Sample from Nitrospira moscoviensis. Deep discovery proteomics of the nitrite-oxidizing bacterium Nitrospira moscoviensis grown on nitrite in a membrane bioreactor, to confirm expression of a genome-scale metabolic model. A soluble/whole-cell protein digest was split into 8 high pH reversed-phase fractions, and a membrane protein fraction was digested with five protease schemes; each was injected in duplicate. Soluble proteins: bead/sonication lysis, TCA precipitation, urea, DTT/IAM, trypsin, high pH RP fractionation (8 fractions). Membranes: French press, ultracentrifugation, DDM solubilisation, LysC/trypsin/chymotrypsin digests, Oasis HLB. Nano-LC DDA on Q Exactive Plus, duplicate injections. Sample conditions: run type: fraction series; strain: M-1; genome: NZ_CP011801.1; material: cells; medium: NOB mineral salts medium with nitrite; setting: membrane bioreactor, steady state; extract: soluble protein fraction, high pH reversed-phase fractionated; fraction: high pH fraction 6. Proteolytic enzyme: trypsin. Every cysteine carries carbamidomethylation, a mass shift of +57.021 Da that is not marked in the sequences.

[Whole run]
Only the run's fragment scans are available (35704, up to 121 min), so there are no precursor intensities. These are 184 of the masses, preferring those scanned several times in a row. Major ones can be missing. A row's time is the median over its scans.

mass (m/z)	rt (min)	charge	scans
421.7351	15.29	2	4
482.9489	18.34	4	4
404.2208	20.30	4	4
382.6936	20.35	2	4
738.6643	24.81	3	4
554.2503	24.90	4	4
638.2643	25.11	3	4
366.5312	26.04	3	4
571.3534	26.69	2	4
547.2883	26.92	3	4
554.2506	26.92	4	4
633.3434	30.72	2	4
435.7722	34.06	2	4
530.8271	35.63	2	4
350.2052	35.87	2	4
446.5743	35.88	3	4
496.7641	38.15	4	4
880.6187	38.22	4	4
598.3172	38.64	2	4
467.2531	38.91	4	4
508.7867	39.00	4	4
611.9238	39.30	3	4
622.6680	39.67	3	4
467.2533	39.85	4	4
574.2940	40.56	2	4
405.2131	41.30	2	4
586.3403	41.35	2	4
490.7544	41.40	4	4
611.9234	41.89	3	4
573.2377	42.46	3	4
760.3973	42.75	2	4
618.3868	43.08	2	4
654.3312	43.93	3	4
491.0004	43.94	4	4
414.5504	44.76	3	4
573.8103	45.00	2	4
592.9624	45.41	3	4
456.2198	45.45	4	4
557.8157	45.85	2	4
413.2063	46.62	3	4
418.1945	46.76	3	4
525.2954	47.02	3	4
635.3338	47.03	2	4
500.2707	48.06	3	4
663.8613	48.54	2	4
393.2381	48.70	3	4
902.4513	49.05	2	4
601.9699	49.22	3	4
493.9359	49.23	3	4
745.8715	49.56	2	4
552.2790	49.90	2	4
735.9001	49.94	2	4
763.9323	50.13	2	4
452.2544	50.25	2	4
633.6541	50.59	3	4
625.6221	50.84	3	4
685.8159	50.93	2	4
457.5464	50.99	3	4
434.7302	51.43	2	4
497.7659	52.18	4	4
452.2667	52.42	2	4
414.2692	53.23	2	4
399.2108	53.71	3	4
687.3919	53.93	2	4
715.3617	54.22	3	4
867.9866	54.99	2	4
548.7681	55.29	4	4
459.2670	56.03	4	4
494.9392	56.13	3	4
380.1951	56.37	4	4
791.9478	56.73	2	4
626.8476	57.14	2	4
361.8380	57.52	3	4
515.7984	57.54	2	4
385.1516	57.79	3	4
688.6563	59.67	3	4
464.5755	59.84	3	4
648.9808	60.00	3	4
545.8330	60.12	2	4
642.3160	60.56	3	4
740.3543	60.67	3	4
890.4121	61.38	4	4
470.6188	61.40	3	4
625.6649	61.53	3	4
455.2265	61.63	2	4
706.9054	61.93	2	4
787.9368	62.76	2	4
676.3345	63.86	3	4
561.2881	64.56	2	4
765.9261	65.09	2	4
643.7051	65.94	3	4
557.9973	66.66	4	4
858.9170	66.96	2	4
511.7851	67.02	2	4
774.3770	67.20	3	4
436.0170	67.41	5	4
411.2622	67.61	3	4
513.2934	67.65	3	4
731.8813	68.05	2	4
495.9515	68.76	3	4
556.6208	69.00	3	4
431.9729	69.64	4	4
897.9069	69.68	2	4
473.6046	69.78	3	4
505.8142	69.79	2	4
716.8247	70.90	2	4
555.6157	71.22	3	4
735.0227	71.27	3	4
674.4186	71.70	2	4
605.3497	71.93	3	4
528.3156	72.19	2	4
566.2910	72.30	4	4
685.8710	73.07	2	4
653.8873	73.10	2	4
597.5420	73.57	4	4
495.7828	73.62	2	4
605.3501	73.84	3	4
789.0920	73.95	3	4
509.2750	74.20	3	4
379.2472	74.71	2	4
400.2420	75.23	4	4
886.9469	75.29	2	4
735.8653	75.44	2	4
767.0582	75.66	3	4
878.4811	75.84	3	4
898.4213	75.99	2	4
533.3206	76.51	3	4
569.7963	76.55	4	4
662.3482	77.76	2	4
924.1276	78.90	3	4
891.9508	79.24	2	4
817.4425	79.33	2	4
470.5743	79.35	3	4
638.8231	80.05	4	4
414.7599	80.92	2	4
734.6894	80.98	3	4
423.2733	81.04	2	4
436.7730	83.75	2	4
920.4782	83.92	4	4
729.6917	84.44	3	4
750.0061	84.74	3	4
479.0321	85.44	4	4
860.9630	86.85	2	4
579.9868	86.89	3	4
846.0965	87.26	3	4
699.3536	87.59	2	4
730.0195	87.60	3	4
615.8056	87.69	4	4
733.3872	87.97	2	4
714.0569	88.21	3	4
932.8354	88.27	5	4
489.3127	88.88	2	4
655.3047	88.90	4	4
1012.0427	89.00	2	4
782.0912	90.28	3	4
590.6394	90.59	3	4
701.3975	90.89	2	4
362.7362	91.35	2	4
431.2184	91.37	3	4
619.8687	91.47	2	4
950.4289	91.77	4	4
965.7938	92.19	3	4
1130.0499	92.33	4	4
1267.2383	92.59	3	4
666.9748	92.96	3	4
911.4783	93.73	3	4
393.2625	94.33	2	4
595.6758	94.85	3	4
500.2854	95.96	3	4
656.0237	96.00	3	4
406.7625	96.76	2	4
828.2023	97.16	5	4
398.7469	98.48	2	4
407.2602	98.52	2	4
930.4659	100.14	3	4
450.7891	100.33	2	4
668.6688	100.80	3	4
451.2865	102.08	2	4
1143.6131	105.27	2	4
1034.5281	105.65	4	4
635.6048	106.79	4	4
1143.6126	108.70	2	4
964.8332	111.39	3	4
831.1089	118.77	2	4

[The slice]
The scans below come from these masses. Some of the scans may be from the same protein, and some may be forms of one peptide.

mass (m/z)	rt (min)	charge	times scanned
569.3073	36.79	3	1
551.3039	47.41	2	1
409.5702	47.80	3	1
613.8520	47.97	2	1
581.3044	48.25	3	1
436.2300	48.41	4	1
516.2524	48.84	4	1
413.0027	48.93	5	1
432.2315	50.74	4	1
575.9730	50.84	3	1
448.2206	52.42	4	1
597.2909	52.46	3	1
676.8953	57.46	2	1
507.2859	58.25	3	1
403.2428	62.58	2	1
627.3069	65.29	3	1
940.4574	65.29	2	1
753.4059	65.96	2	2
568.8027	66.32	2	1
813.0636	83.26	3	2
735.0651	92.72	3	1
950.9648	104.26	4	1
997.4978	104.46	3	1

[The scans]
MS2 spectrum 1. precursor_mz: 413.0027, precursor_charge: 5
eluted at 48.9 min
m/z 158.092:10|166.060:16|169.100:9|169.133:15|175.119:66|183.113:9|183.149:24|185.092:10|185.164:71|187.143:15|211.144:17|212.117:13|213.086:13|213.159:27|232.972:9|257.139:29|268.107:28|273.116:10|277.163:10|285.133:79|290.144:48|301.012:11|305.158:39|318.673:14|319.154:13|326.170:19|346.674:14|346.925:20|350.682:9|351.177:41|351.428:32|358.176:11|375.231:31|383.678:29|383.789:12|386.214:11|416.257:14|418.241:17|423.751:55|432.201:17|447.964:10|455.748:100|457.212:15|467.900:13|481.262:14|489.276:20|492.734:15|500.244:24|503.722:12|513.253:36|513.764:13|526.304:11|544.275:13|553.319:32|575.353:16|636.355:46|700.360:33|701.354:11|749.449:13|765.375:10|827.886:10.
Top candidate: FHFLDVREDHEFAKDR - 0.99
Fragment annotation:
  175.119 y1
  290.144 y2
  418.241 y3
  489.276 y4
  636.355 y5
  318.673 y5(2+)
  765.375 y6
  701.354 y11(2+)
  467.900 y11(3+)
  285.133 b2
  432.201 b3
  158.092 y1-NH3
  273.116 y2-NH3
  500.244 y8-H2O(2+)
  513.764 b8-H2O(2+)
  257.139 a2

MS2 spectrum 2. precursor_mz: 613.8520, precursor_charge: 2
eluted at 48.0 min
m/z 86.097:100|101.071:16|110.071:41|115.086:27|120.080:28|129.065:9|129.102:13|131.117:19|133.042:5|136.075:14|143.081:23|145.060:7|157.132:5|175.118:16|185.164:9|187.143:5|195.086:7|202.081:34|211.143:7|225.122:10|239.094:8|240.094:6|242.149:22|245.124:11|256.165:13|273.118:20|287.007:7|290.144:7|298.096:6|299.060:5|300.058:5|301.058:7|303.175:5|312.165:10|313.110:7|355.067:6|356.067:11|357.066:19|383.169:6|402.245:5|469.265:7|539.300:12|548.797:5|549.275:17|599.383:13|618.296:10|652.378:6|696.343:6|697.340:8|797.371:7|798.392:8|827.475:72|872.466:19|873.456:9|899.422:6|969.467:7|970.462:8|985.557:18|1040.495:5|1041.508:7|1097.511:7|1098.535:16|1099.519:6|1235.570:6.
Top candidate: LQLGYLHVQR - 0.99
Fragment annotation:
  175.118 y1
  303.175 y2
  402.245 y3
  539.300 y4
  652.378 y5
  872.466 y7
  985.557 y8
  242.149 b2
  548.797 y9-NH3(2+)
  225.122 b2-NH3
  86.097 imm. L/I
  101.071 imm. Q
  110.071 imm. H
  136.075 imm. Y
Another precursor seems to contribute: AALVSCHGAATTFGYGPR, 3+, precursor 612.63. Ions: b2 143.081, b3 256.165, y5 549.275, y6 696.343, y9 969.467

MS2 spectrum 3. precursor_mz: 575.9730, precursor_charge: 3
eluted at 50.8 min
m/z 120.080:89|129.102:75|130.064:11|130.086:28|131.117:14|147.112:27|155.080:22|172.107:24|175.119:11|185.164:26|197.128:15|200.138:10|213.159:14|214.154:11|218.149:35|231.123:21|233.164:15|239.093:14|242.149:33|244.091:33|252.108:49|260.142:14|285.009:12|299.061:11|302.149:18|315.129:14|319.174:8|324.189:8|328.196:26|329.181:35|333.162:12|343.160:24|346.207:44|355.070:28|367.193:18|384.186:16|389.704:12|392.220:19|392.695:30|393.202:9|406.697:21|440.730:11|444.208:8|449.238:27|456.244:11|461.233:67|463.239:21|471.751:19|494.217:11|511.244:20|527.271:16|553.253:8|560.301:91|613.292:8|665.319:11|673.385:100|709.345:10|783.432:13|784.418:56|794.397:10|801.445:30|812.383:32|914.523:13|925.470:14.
Top candidate: MKHNPGFLQLVDQAK - 0.99
Fragment annotation:
  147.112 y1
  218.149 y2
  346.207 y3
  461.233 y4
  231.123 y4(2+)
  560.301 y5
  673.385 y6
  801.445 y7
  914.523 y8
  260.142 b2
  511.244 b4
  665.319 b6
  333.162 b6(2+)
  812.383 b7
  406.697 b7(2+)
  925.470 b8
  463.239 b8(2+)
  527.271 b9(2+)
  129.102 y1-H2O
  130.086 y1-NH3
  200.138 y2-H2O
  329.181 y3-NH3
  444.208 y4-NH3
  328.196 y6-H2O(2+)
  783.432 y7-H2O
  784.418 y7-NH3
  392.220 y7-H2O(2+)
  494.217 b4-NH3
  155.080 int PG
  185.164 int LV-CO
  213.159 int LV
  214.154 int LQ-CO
  242.149 int LQ
  244.091 int DQ
  252.108 int HN
  302.149 int PGF
  315.129 int DQA
  343.160 int VDQ
  456.244 int QLVD
  120.080 imm. F

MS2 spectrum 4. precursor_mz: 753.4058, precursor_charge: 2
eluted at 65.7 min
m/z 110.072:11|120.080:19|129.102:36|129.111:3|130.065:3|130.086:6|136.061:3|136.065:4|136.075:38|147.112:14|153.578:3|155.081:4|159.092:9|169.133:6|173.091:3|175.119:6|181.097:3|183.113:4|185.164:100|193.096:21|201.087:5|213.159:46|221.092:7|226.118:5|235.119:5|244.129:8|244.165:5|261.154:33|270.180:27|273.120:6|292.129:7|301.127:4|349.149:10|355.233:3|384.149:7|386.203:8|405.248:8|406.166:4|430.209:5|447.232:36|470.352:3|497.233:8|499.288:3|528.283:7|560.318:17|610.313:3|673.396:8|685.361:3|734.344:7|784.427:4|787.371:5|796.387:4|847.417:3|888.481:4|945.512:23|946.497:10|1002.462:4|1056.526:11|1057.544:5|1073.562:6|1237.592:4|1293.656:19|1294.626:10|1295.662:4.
Top candidate: IVGYQGSQLLWNK - 0.99
Fragment annotation:
  147.112 y1
  261.154 y2
  447.232 y3
  560.318 y4
  673.396 y5
  888.481 y7
  945.512 y8
  1073.562 y9
  1293.656 y11
  213.159 b2
  270.180 b3
  946.497 b9
  129.102 y1-H2O
  130.086 y1-NH3
  244.129 y2-NH3
  430.209 y3-NH3
  784.427 y6-NH3
  1056.526 y9-NH3
  528.283 y9-H2O(2+)
  610.313 y10-NH3(2+)
  185.164 a2
  193.096 int GY-CO
  221.092 int GY
  273.120 int QGS
  292.129 int YQ
  301.127 int WN
  349.149 int GYQ
  355.233 int QLL
  386.203 int GSQL
  136.075 imm. Y
  159.092 imm. W

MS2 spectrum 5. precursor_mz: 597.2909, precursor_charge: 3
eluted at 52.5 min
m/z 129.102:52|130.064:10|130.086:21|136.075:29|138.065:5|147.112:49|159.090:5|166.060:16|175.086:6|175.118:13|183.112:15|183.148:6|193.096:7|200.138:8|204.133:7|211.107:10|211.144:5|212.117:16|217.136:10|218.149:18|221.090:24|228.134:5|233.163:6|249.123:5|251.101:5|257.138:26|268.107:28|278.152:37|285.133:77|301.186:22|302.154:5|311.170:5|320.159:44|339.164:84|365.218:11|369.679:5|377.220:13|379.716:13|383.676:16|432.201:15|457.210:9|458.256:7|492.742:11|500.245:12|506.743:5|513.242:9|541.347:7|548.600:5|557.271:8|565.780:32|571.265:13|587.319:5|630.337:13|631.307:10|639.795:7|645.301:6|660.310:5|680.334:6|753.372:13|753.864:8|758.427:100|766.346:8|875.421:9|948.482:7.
Compared with scan 1, this peptide measures about 271.13 Da lighter. Recurring here: that scan's b2 and b3. Moved by the same mass, divided by the ion's charge: that scan's y3 to 147.112 (y1 here), y4 to 218.149 (y2 here), y5(2+) to 183.112 (y3(2+) here), y11(2+) to 565.780 (y9(2+) here).
Top candidate: FHFLDVREDHEFAK - 0.90
Fragment annotation:
  147.112 y1
  218.149 y2
  365.218 y3
  183.112 y3(2+)
  565.780 y9(2+)
  753.372 y12(2+)
  285.133 b2
  432.201 b3
  660.310 b5
  129.102 y1-H2O
  130.086 y1-NH3
  200.138 y2-H2O
  557.271 y9-NH3(2+)
  639.795 b10-H2O(2+)
  257.138 a2
  500.245 int DVRE
  513.242 int HFLD

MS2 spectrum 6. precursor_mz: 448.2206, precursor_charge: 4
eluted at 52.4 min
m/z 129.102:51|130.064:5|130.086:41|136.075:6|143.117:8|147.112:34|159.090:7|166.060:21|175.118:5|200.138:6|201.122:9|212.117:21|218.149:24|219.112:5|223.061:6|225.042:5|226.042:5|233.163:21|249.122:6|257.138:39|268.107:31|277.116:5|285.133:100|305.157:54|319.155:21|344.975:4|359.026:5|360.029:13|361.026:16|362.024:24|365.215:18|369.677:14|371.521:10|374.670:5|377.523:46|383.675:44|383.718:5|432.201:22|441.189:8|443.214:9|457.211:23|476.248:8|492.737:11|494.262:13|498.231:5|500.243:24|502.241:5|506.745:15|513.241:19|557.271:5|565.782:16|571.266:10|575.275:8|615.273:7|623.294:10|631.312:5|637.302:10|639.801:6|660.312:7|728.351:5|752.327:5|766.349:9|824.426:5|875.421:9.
The same neutral mass as scan 5, in a different charge state and at about the same time. Recurring here: scan 5's b2, b3, b5, y1, y2, y3 and y9(2+).
Top candidate: FHFLDVREDHEFAK - 0.99
Fragment annotation:
  147.112 y1
  218.149 y2
  365.215 y3
  494.262 y4
  631.312 y5
  565.782 y9(2+)
  377.523 y9(3+)
  623.294 y10(2+)
  285.133 b2
  432.201 b3
  660.312 b5
  129.102 y1-H2O
  130.086 y1-NH3
  200.138 y2-H2O
  201.122 y2-NH3
  476.248 y4-H2O
  557.271 y9-NH3(2+)
  639.801 b10-H2O(2+)
  257.138 a2
  219.112 int FA
  249.122 int EF-CO
  277.116 int EF
  500.243 int DVRE
  513.241 int HFLD

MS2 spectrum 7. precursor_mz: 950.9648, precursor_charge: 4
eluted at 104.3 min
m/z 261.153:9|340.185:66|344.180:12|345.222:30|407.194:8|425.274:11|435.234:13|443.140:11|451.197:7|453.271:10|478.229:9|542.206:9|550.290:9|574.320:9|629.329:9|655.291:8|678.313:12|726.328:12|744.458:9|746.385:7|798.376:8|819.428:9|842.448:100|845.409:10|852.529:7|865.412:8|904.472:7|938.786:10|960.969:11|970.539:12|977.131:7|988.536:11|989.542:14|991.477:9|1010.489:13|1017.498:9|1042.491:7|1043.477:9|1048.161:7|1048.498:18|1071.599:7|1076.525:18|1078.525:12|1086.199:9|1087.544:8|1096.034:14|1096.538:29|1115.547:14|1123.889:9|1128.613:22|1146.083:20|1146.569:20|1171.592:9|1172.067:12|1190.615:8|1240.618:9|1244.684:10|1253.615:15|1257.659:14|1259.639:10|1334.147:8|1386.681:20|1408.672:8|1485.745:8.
Top candidate: GFPELINVDFTSHLEEQLDEVEEGTKPWVDAVR isolated at M+2 - 0.85
Fragment annotation:
  345.222 y3
  842.448 y7
  970.539 y8
  1071.599 y9
  1128.613 y10
  1257.659 y11
  629.329 y11(2+)
  1386.681 y12
  1485.745 y13
  865.412 y15(2+)
  1171.592 y20(2+)
  1334.147 y23(2+)
  938.786 y24(3+)
  977.131 y25(3+)
  1048.161 y27(3+)
  1240.618 y11-NH3
  1115.547 b10-NH3
  340.185 int PEL
  453.271 int PELI
  1048.498 y27(3+) M+1

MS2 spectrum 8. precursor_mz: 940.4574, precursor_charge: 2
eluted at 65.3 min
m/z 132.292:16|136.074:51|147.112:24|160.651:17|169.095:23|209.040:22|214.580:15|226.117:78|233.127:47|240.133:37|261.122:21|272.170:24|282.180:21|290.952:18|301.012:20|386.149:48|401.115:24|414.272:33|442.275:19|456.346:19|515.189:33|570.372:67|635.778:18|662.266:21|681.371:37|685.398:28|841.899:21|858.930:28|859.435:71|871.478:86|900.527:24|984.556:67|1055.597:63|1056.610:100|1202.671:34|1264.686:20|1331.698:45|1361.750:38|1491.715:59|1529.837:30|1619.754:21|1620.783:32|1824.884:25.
Top candidate: YPQCEFALWDRPVAK - 0.99
Fragment annotation:
  147.112 y1
  414.272 y4
  570.372 y5
  685.398 y6
  871.478 y7
  984.556 y8
  1055.597 y9
  1202.671 y10
  1331.698 y11
  1491.715 y12
  858.930 y14(2+)
  261.122 b2
  233.127 a2
  226.117 int PQ
  386.149 int PQC
  515.189 int PQCE
  136.074 imm. Y

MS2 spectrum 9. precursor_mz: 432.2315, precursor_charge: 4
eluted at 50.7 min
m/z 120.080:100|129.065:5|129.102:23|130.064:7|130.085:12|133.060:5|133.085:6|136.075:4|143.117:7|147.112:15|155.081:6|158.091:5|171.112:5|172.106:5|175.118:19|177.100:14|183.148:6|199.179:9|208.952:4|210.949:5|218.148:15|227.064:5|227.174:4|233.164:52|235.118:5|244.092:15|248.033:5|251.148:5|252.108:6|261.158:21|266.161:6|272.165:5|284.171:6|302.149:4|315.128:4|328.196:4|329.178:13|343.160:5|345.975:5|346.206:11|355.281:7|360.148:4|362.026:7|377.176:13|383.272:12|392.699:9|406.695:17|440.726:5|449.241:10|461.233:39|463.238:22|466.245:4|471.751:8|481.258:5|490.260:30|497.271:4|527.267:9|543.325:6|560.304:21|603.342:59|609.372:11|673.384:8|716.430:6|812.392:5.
Same neutral mass as scan 3, at another charge and at about the same time. Recurring here: that scan's b8(2+), b9(2+), y1, y2, y3, y4, y5 and y6.
Top candidate: MKHNPGFLQLVDQAK - 0.99
Fragment annotation:
  147.112 y1
  218.148 y2
  346.206 y3
  461.233 y4
  560.304 y5
  673.384 y6
  812.392 b7
  406.695 b7(2+)
  463.238 b8(2+)
  527.267 b9(2+)
  129.102 y1-H2O
  130.085 y1-NH3
  328.196 y3-H2O
  329.178 y3-NH3
  302.149 int PGF
  315.128 int DQA
  343.160 int VDQ
  120.080 imm. F

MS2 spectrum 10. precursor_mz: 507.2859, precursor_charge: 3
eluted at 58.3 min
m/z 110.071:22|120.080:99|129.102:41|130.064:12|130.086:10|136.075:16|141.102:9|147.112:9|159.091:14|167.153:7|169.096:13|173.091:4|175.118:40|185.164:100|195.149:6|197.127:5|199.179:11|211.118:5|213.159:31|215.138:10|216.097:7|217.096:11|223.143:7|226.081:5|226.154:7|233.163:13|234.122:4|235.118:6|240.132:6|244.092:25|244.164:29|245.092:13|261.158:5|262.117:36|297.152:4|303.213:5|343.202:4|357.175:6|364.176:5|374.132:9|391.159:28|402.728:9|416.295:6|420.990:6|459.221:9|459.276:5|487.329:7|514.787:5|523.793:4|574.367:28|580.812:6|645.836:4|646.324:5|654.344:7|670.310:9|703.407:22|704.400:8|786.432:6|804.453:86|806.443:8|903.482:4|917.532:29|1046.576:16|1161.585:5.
Top candidate: VLFNEITESAIKR - 0.99
Fragment annotation:
  175.118 y1
  303.213 y2
  416.295 y3
  487.329 y4
  574.367 y5
  703.407 y6
  804.453 y7
  402.728 y7(2+)
  917.532 y8
  459.276 y8(2+)
  1046.576 y9
  523.793 y9(2+)
  580.812 y10(2+)
  654.344 y11(2+)
  213.159 b2
  343.202 y6-H2O(2+)
  786.432 y7-H2O
  514.787 y9-H2O(2+)
  645.836 y11-NH3(2+)
  195.149 b2-H2O
  185.164 a2
  197.127 int IT-H2O
  215.138 int IT
  216.097 int NE-CO
  226.081 int NE-H2O
  233.163 int LF-CO
  234.122 int FN-CO
  244.092 int NE
  261.158 int LF
  262.117 int FN
  357.175 int NEI
  391.159 int FNE
  120.080 imm. F

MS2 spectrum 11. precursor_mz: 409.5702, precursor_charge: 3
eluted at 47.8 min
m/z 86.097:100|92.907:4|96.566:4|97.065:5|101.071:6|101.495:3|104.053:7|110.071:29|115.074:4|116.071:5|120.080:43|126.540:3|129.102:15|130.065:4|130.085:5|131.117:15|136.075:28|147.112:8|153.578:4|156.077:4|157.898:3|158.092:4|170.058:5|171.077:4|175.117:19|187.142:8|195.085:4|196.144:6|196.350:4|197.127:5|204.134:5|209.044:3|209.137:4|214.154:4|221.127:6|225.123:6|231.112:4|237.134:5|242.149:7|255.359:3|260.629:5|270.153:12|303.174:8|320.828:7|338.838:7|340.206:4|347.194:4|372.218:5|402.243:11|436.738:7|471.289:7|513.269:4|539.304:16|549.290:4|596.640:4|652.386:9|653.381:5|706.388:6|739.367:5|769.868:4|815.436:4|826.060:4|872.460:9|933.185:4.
Same neutral mass as scan 2, in a different charge state and at about the same time. Recurring here: scan 2's b2, y1, y2, y3, y4, y5 and y7.
Top candidate: LQLGYLHVQR - 0.99
Fragment annotation:
  175.117 y1
  303.174 y2
  402.243 y3
  539.304 y4
  270.153 y4(2+)
  652.386 y5
  815.436 y6
  872.460 y7
  436.738 y7(2+)
  242.149 b2
  158.092 y1-NH3
  225.123 b2-NH3
  214.154 a2
  209.137 int HV-CO
  237.134 int HV
  86.097 imm. L/I
  101.071 imm. Q
  110.071 imm. H
  136.075 imm. Y

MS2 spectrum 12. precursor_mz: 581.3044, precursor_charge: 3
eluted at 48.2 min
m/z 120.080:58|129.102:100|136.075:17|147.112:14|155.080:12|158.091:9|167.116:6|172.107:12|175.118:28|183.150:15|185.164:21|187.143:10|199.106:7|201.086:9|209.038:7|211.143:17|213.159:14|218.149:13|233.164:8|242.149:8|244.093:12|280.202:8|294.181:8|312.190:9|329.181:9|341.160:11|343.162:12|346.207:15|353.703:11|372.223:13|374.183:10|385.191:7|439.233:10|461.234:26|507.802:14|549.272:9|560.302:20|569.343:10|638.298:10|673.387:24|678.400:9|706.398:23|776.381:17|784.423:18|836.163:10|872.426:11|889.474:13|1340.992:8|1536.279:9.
Against scan 3, this peptide measures about 15.99 Da heavier. Recurring here: scan 3's y1, y2, y3, y4, y5 and y6. Moved by the same mass, divided by the ion's charge: scan 3's b6(2+) to 341.160.
Top candidate: M[Oxidation]KHNPGFLQLVDQAK - 0.99
Fragment annotation:
  147.112 y1
  218.149 y2
  346.207 y3
  461.234 y4
  560.302 y5
  673.387 y6
  341.160 b6(2+)
  129.102 y1-H2O
  329.181 y3-NH3
  784.423 y7-NH3
  343.162 int VDQ
  120.080 imm. F

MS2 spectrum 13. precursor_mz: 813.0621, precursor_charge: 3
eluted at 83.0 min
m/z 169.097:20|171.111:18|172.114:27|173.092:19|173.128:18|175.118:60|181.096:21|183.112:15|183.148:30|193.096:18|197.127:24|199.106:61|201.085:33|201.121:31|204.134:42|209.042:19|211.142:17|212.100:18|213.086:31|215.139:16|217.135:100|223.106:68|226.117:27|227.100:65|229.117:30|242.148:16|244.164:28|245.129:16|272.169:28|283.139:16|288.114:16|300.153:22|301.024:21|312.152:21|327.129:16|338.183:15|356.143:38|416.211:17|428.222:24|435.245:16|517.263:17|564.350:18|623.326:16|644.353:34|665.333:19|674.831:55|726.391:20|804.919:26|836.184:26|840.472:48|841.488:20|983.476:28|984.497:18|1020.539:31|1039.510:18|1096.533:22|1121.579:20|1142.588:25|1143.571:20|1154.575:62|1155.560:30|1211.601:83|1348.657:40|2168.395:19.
Top candidate: MLPEEVEFIHGPGCPVCVLPR isolated at M+1 - 0.99
Fragment annotation:
  175.118 y1
  272.169 y2
  644.353 y5
  840.472 y7
  1154.575 y10
  1211.601 y11
  1348.657 y12
  674.831 y12(2+)
  804.919 y14(2+)
  983.476 y17(2+)
  1096.533 y19(2+)
  245.129 b2
  726.391 y6-NH3
  1039.510 y18-NH3(2+)
  217.135 a2
  212.100 int GPG
  356.143 int PEE

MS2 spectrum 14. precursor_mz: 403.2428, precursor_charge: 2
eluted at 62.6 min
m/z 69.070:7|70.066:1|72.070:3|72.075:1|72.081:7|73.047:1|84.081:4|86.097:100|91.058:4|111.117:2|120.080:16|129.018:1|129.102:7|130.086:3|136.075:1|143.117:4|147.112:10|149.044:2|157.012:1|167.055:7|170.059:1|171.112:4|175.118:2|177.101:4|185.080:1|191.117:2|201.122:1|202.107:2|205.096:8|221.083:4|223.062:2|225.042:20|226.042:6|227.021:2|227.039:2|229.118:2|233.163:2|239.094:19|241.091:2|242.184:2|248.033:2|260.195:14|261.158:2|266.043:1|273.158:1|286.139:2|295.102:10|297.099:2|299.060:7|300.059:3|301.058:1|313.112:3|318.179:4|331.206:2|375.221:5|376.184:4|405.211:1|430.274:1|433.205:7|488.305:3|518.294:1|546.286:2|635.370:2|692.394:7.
Top candidate: IGFLDLK - 0.99
Fragment annotation:
  147.112 y1
  260.195 y2
  375.221 y3
  488.305 y4
  635.370 y5
  692.394 y6
  171.112 b2
  318.179 b3
  546.286 b5
  129.102 y1-H2O
  130.086 y1-NH3
  242.184 y2-H2O
  143.117 a2
  518.294 a5
  177.101 int GF-CO
  201.122 int LD-CO
  205.096 int GF
  229.118 int LD
  233.163 int FL-CO
  261.158 int FL
  376.184 int FLD
  433.205 int GFLD
  84.081 imm. K-NH3
  86.097 imm. L/I
  120.080 imm. F

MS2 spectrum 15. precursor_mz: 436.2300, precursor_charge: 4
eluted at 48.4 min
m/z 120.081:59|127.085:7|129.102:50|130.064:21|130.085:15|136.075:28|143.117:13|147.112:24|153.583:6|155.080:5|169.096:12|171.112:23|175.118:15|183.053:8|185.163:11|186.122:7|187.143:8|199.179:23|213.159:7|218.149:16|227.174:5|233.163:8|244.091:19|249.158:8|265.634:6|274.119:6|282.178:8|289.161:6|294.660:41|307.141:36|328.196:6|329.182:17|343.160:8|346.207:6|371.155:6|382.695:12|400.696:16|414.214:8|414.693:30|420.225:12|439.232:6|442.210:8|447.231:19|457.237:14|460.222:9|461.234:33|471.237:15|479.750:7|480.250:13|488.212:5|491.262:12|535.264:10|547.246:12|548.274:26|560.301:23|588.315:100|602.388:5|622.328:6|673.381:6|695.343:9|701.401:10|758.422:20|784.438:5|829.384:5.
Same neutral mass as scan 12, in a different charge state and at about the same time. Shared peaks include scan 12's y1, y2, y3, y4, y5 and y6.
Top candidate: M[Oxidation]KHNPGFLQLVDQAK - 0.98
Fragment annotation:
  147.112 y1
  218.149 y2
  346.207 y3
  461.234 y4
  560.301 y5
  673.381 y6
  414.693 b7(2+)
  471.237 b8(2+)
  535.264 b9(2+)
  129.102 y1-H2O
  130.085 y1-NH3
  328.196 y3-H2O
  329.182 y3-NH3
  343.160 int VDQ
  120.081 imm. F
Another precursor seems to contribute: LGLPALCK, 2+, precursor 436.26. Ions: b2 171.112, y2 307.141, y3 420.225, y4 491.262, y5 588.315, y6 701.401, y7 758.422

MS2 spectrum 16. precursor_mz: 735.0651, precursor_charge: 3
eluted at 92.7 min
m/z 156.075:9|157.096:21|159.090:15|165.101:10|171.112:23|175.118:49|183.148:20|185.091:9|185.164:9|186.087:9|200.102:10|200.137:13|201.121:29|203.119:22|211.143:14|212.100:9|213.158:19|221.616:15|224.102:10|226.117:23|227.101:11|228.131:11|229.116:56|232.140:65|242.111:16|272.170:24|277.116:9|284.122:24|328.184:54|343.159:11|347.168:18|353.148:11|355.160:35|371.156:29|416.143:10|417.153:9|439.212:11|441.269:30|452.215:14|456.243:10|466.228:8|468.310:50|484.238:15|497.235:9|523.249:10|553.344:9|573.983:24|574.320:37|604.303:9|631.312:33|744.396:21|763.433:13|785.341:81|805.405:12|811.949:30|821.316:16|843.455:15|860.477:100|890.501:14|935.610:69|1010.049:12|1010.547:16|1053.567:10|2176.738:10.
Top candidate: SPGELPPEQAFDPIALLRPR - 0.90
Fragment annotation:
  175.118 y1
  272.170 y2
  935.610 y8
  468.310 y8(2+)
  811.949 y14(2+)
  860.477 y15(2+)
  1010.049 y18(2+)
  185.091 b2
  242.111 b3
  371.156 b4
  484.238 b5
  224.102 b3-H2O
  353.148 b4-H2O
  466.228 b5-H2O
  157.096 a2
  343.159 a4
  456.243 a5
  284.122 int PGE
  347.168 int QAF
  355.160 int PEQ
  452.215 int PPEQ
  523.249 int PPEQA
  1010.547 y18(2+) M+1

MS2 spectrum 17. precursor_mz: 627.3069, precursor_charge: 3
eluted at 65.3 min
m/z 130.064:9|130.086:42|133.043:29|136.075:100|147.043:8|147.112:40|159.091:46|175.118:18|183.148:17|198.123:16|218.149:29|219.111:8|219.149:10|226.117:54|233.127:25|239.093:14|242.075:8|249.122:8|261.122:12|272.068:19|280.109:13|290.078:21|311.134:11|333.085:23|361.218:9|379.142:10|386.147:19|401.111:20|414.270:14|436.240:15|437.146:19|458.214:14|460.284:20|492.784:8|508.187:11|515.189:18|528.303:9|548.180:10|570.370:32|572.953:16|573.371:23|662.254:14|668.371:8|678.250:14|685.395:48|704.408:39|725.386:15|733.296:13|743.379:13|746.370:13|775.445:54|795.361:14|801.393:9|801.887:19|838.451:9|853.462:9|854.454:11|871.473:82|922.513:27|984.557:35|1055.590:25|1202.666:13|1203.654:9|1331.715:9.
The same neutral mass as scan 8, in a different charge state and at about the same time. The peaks in common include scan 8's y4, y5, y6, y7, y8, y9, y10 and y11.
Top candidate: YPQCEFALWDRPVAK - 0.99
Fragment annotation:
  147.112 y1
  218.149 y2
  414.270 y4
  570.370 y5
  685.395 y6
  871.473 y7
  436.240 y7(2+)
  984.557 y8
  492.784 y8(2+)
  1055.590 y9
  528.303 y9(2+)
  1202.666 y10
  1331.715 y11
  746.370 y12(2+)
  572.953 y14(3+)
  261.122 b2
  678.250 b5
  130.086 y1-NH3
  668.371 y6-NH3
  853.462 y7-H2O
  854.454 y7-NH3
  801.393 y13-H2O(2+)
  801.887 y13-NH3(2+)
  233.127 a2
  198.123 int PQ-CO
  219.111 int FA
  226.117 int PQ
  272.068 int CE-H2O
  290.078 int CE
  386.147 int PQC
  437.146 int CEF
  458.214 int WDR
  508.187 int CEFA
  515.189 int PQCE
  662.254 int PQCEF
  733.296 int PQCEFA
  133.043 imm. C(cam)
  136.075 imm. Y
  159.091 imm. W

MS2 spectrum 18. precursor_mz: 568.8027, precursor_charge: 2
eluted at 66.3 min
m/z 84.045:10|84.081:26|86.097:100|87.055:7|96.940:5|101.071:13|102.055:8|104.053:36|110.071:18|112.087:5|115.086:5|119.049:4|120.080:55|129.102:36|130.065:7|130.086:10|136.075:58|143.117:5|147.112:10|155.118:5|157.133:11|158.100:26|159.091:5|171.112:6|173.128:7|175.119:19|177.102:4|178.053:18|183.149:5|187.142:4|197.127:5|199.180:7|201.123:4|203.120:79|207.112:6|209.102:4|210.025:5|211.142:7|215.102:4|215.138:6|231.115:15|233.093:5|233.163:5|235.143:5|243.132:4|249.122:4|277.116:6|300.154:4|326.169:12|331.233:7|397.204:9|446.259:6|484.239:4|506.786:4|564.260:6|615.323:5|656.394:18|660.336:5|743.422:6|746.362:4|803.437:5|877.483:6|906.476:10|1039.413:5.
Top candidate: MVYSPLDALK - 0.99
Fragment annotation:
  147.112 y1
  331.233 y3
  446.259 y4
  656.394 y6
  743.422 y7
  231.115 b2
  129.102 y1-H2O
  130.086 y1-NH3
  203.120 a2
  183.149 int PL-CO
  211.142 int PL
  300.154 int LDA
  326.169 int PLD
  397.204 int PLDA
  84.081 imm. K-NH3
  86.097 imm. L/I
  104.053 imm. M
  136.075 imm. Y

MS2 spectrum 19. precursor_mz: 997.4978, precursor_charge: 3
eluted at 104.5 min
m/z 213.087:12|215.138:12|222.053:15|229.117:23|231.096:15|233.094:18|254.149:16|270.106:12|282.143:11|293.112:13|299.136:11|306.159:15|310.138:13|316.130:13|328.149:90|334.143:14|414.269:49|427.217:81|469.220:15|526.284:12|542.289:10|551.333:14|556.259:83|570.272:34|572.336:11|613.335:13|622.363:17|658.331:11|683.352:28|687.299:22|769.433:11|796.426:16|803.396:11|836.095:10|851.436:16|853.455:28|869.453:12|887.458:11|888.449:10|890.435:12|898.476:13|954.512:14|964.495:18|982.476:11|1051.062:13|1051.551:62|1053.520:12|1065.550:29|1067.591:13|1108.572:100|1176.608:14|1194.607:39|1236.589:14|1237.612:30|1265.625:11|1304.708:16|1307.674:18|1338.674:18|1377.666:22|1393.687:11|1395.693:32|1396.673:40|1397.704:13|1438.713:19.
Top candidate: TM[Oxidation]TLAQQLYEGVEIGTEGPTGLITYMR isolated at M+2 - 0.85
Fragment annotation:
  306.159 y2
  469.220 y3
  570.272 y4
  683.352 y5
  796.426 y6
  853.455 y7
  954.512 y8
  1051.551 y9
  526.284 y9(2+)
  1108.572 y10
  1237.612 y11
  1338.674 y12
  1395.693 y13
  1377.666 y13-H2O
  888.449 y17-H2O(2+)

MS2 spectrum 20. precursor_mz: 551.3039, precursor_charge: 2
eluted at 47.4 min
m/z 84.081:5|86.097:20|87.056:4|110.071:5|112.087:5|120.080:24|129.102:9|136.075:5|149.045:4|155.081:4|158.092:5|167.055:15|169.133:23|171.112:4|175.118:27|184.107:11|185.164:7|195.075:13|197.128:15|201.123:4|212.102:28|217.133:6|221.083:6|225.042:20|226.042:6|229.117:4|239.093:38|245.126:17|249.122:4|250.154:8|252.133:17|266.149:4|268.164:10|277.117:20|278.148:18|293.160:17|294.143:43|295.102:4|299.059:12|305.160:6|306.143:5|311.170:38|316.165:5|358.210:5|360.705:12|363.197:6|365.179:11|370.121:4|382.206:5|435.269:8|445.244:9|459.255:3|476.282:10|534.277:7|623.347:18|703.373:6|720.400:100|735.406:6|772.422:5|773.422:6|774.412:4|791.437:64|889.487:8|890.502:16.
Top candidate: NPVAPFITSR - 0.99
Fragment annotation:
  175.118 y1
  363.197 y3
  476.282 y4
  623.347 y5
  720.400 y6
  360.705 y6(2+)
  791.437 y7
  890.502 y8
  212.102 b2
  311.170 b3
  382.206 b4
  158.092 y1-NH3
  245.126 y2-NH3
  459.255 y4-NH3
  703.373 y6-NH3
  773.422 y7-H2O
  774.412 y7-NH3
  195.075 b2-NH3
  293.160 b3-H2O
  294.143 b3-NH3
  365.179 b4-NH3
  87.056 a1
  184.107 a2
  169.133 int PV-CO
  171.112 int VA
  197.128 int PV
  268.164 int PVA
  316.165 int APF
  358.210 int PFI
  86.097 imm. L/I
  112.087 imm. R-NH3
  120.080 imm. F

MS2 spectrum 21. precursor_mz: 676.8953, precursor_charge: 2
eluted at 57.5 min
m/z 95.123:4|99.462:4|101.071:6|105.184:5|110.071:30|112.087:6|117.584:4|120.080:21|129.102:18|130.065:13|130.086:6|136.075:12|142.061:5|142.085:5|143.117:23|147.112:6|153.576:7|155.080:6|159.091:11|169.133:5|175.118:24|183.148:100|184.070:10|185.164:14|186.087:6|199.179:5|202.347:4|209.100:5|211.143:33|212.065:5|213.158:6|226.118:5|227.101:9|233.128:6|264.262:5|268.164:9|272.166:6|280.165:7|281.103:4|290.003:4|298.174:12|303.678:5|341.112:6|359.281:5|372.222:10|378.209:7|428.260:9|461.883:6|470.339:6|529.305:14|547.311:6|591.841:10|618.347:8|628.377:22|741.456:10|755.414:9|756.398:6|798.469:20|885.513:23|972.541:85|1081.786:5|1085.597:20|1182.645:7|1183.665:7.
Top candidate: GIPISSGIVTGPVR - 0.99
Fragment annotation:
  175.118 y1
  428.260 y4
  529.305 y5
  628.377 y6
  741.456 y7
  798.469 y8
  885.513 y9
  972.541 y10
  591.841 y12(2+)
  268.164 b3
  143.117 a2
  280.165 int PIS-H2O
  298.174 int PIS
  112.087 imm. R-NH3

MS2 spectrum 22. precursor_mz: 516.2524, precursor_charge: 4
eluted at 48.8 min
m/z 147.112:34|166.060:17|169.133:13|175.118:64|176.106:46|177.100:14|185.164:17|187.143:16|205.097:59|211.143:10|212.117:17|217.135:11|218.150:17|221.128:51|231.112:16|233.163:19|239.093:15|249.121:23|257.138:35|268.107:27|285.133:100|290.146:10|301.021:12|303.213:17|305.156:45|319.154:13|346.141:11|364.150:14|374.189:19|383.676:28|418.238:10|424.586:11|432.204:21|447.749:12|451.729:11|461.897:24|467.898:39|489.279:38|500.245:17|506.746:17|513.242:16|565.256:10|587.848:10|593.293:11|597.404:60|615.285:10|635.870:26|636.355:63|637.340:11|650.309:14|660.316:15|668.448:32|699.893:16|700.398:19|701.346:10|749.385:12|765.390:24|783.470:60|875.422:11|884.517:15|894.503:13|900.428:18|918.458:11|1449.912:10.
Top candidate: FHFLDVREDHEFAKDR isolated at M+1 - 0.99
Fragment annotation:
  175.118 y1
  290.146 y2
  418.238 y3
  489.279 y4
  636.355 y5
  765.390 y6
  451.729 y7(2+)
  701.346 y11(2+)
  467.898 y11(3+)
  285.133 b2
  432.204 b3
  660.316 b5
  374.189 y6-H2O(2+)
  500.245 y8-H2O(2+)
  565.256 y9-NH3(2+)
  257.138 a2
  513.242 int HFLD

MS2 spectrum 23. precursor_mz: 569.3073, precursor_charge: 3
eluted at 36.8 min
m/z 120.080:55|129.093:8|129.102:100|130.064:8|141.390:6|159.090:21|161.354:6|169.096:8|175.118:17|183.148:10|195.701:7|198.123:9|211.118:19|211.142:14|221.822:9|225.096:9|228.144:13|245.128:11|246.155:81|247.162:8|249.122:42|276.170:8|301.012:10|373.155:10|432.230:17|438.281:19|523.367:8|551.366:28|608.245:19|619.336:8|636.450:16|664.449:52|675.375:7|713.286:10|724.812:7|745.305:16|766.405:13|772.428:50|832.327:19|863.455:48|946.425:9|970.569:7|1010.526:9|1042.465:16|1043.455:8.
Top candidate: ARPLILPLSHCSDAR - 0.99
Fragment annotation:
  175.118 y1
  246.155 y2
  608.245 y5
  745.305 y6
  373.155 y6(2+)
  832.327 y7
  1042.465 y9
  228.144 b2
  438.281 b4
  551.366 b5
  664.449 b6
  766.405 b14(2+)
  211.118 b2-NH3
  523.367 a5
  636.450 a6

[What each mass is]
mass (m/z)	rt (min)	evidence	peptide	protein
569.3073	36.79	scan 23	ARPLILPLSHCSDAR	ppsA
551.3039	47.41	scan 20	NPVAPFITSR	topA
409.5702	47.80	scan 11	LQLGYLHVQR	nemA
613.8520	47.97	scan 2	LQLGYLHVQR	nemA
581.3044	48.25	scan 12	M[Oxidation]KHNPGFLQLVDQAK	Rhodanese-like protein (A0A0K2GAY3)
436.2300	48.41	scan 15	M[Oxidation]KHNPGFLQLVDQAK	Rhodanese-like protein (A0A0K2GAY3)
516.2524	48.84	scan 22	FHFLDVREDHEFAKDR isolated at M+1	Rhodanese-like protein (A0A0K2GAY3)
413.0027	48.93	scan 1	FHFLDVREDHEFAKDR	Rhodanese-like protein (A0A0K2GAY3)
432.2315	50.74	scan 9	MKHNPGFLQLVDQAK	Rhodanese-like protein (A0A0K2GAY3)
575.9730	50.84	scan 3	MKHNPGFLQLVDQAK	Rhodanese-like protein (A0A0K2GAY3)
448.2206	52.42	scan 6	FHFLDVREDHEFAK	Rhodanese-like protein (A0A0K2GAY3)
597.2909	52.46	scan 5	FHFLDVREDHEFAK	Rhodanese-like protein (A0A0K2GAY3)
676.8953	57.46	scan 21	GIPISSGIVTGPVR	ppsA
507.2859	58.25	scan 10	VLFNEITESAIKR	topA
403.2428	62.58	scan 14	IGFLDLK	nemA
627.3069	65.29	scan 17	YPQCEFALWDRPVAK	topA
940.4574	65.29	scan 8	YPQCEFALWDRPVAK	topA
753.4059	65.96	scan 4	IVGYQGSQLLWNK	topA
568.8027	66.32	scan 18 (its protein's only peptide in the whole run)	MVYSPLDALK	hypD (rests on one peptide)
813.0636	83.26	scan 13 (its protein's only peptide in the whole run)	MLPEEVEFIHGPGCPVCVLPR isolated at M+1	hypD (rests on one peptide)
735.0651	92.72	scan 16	SPGELPPEQAFDPIALLRPR	nemA
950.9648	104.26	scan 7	GFPELINVDFTSHLEEQLDEVEEGTKPWVDAVR isolated at M+2	topA
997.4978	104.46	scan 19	TM[Oxidation]TLAQQLYEGVEIGTEGPTGLITYMR isolated at M+2	topA

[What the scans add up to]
- Scans 1, 3, 5, 6, 9, 12, 15 and 22: 3 peptides of Rhodanese-like protein (NITMOv2_1688, A0A0K2GAY3). These scans cover residues 1-15 and 36-51 of its 121 residues.
- Scans 2, 11, 14 and 16: 3 peptides of N-ethylmaleimide reductase (nemA, A0A0K2G676). These scans cover residues 12-18 and 259-288 of its 363 residues.
- Scans 4, 7, 8, 10, 17, 19 and 20: 6 peptides of DNA topoisomerase 1 (topA, A0A0K2G8P4). These scans cover residues 114-126, 151-163, 256-265, 281-307, 547-579 and 731-745 of its 780 residues.
- Scans 13 and 18: 2 peptides of Hydrogenase expression/formation protein (hypD, A0A088N9K3). These scans cover residues 56-76 and 121-130 of its 381 residues.
- Scans 21 and 23: 2 peptides of Phosphoenolpyruvate synthase (ppsA, A0A0K2G7D9). These scans cover residues 2-16 and 771-784 of its 876 residues.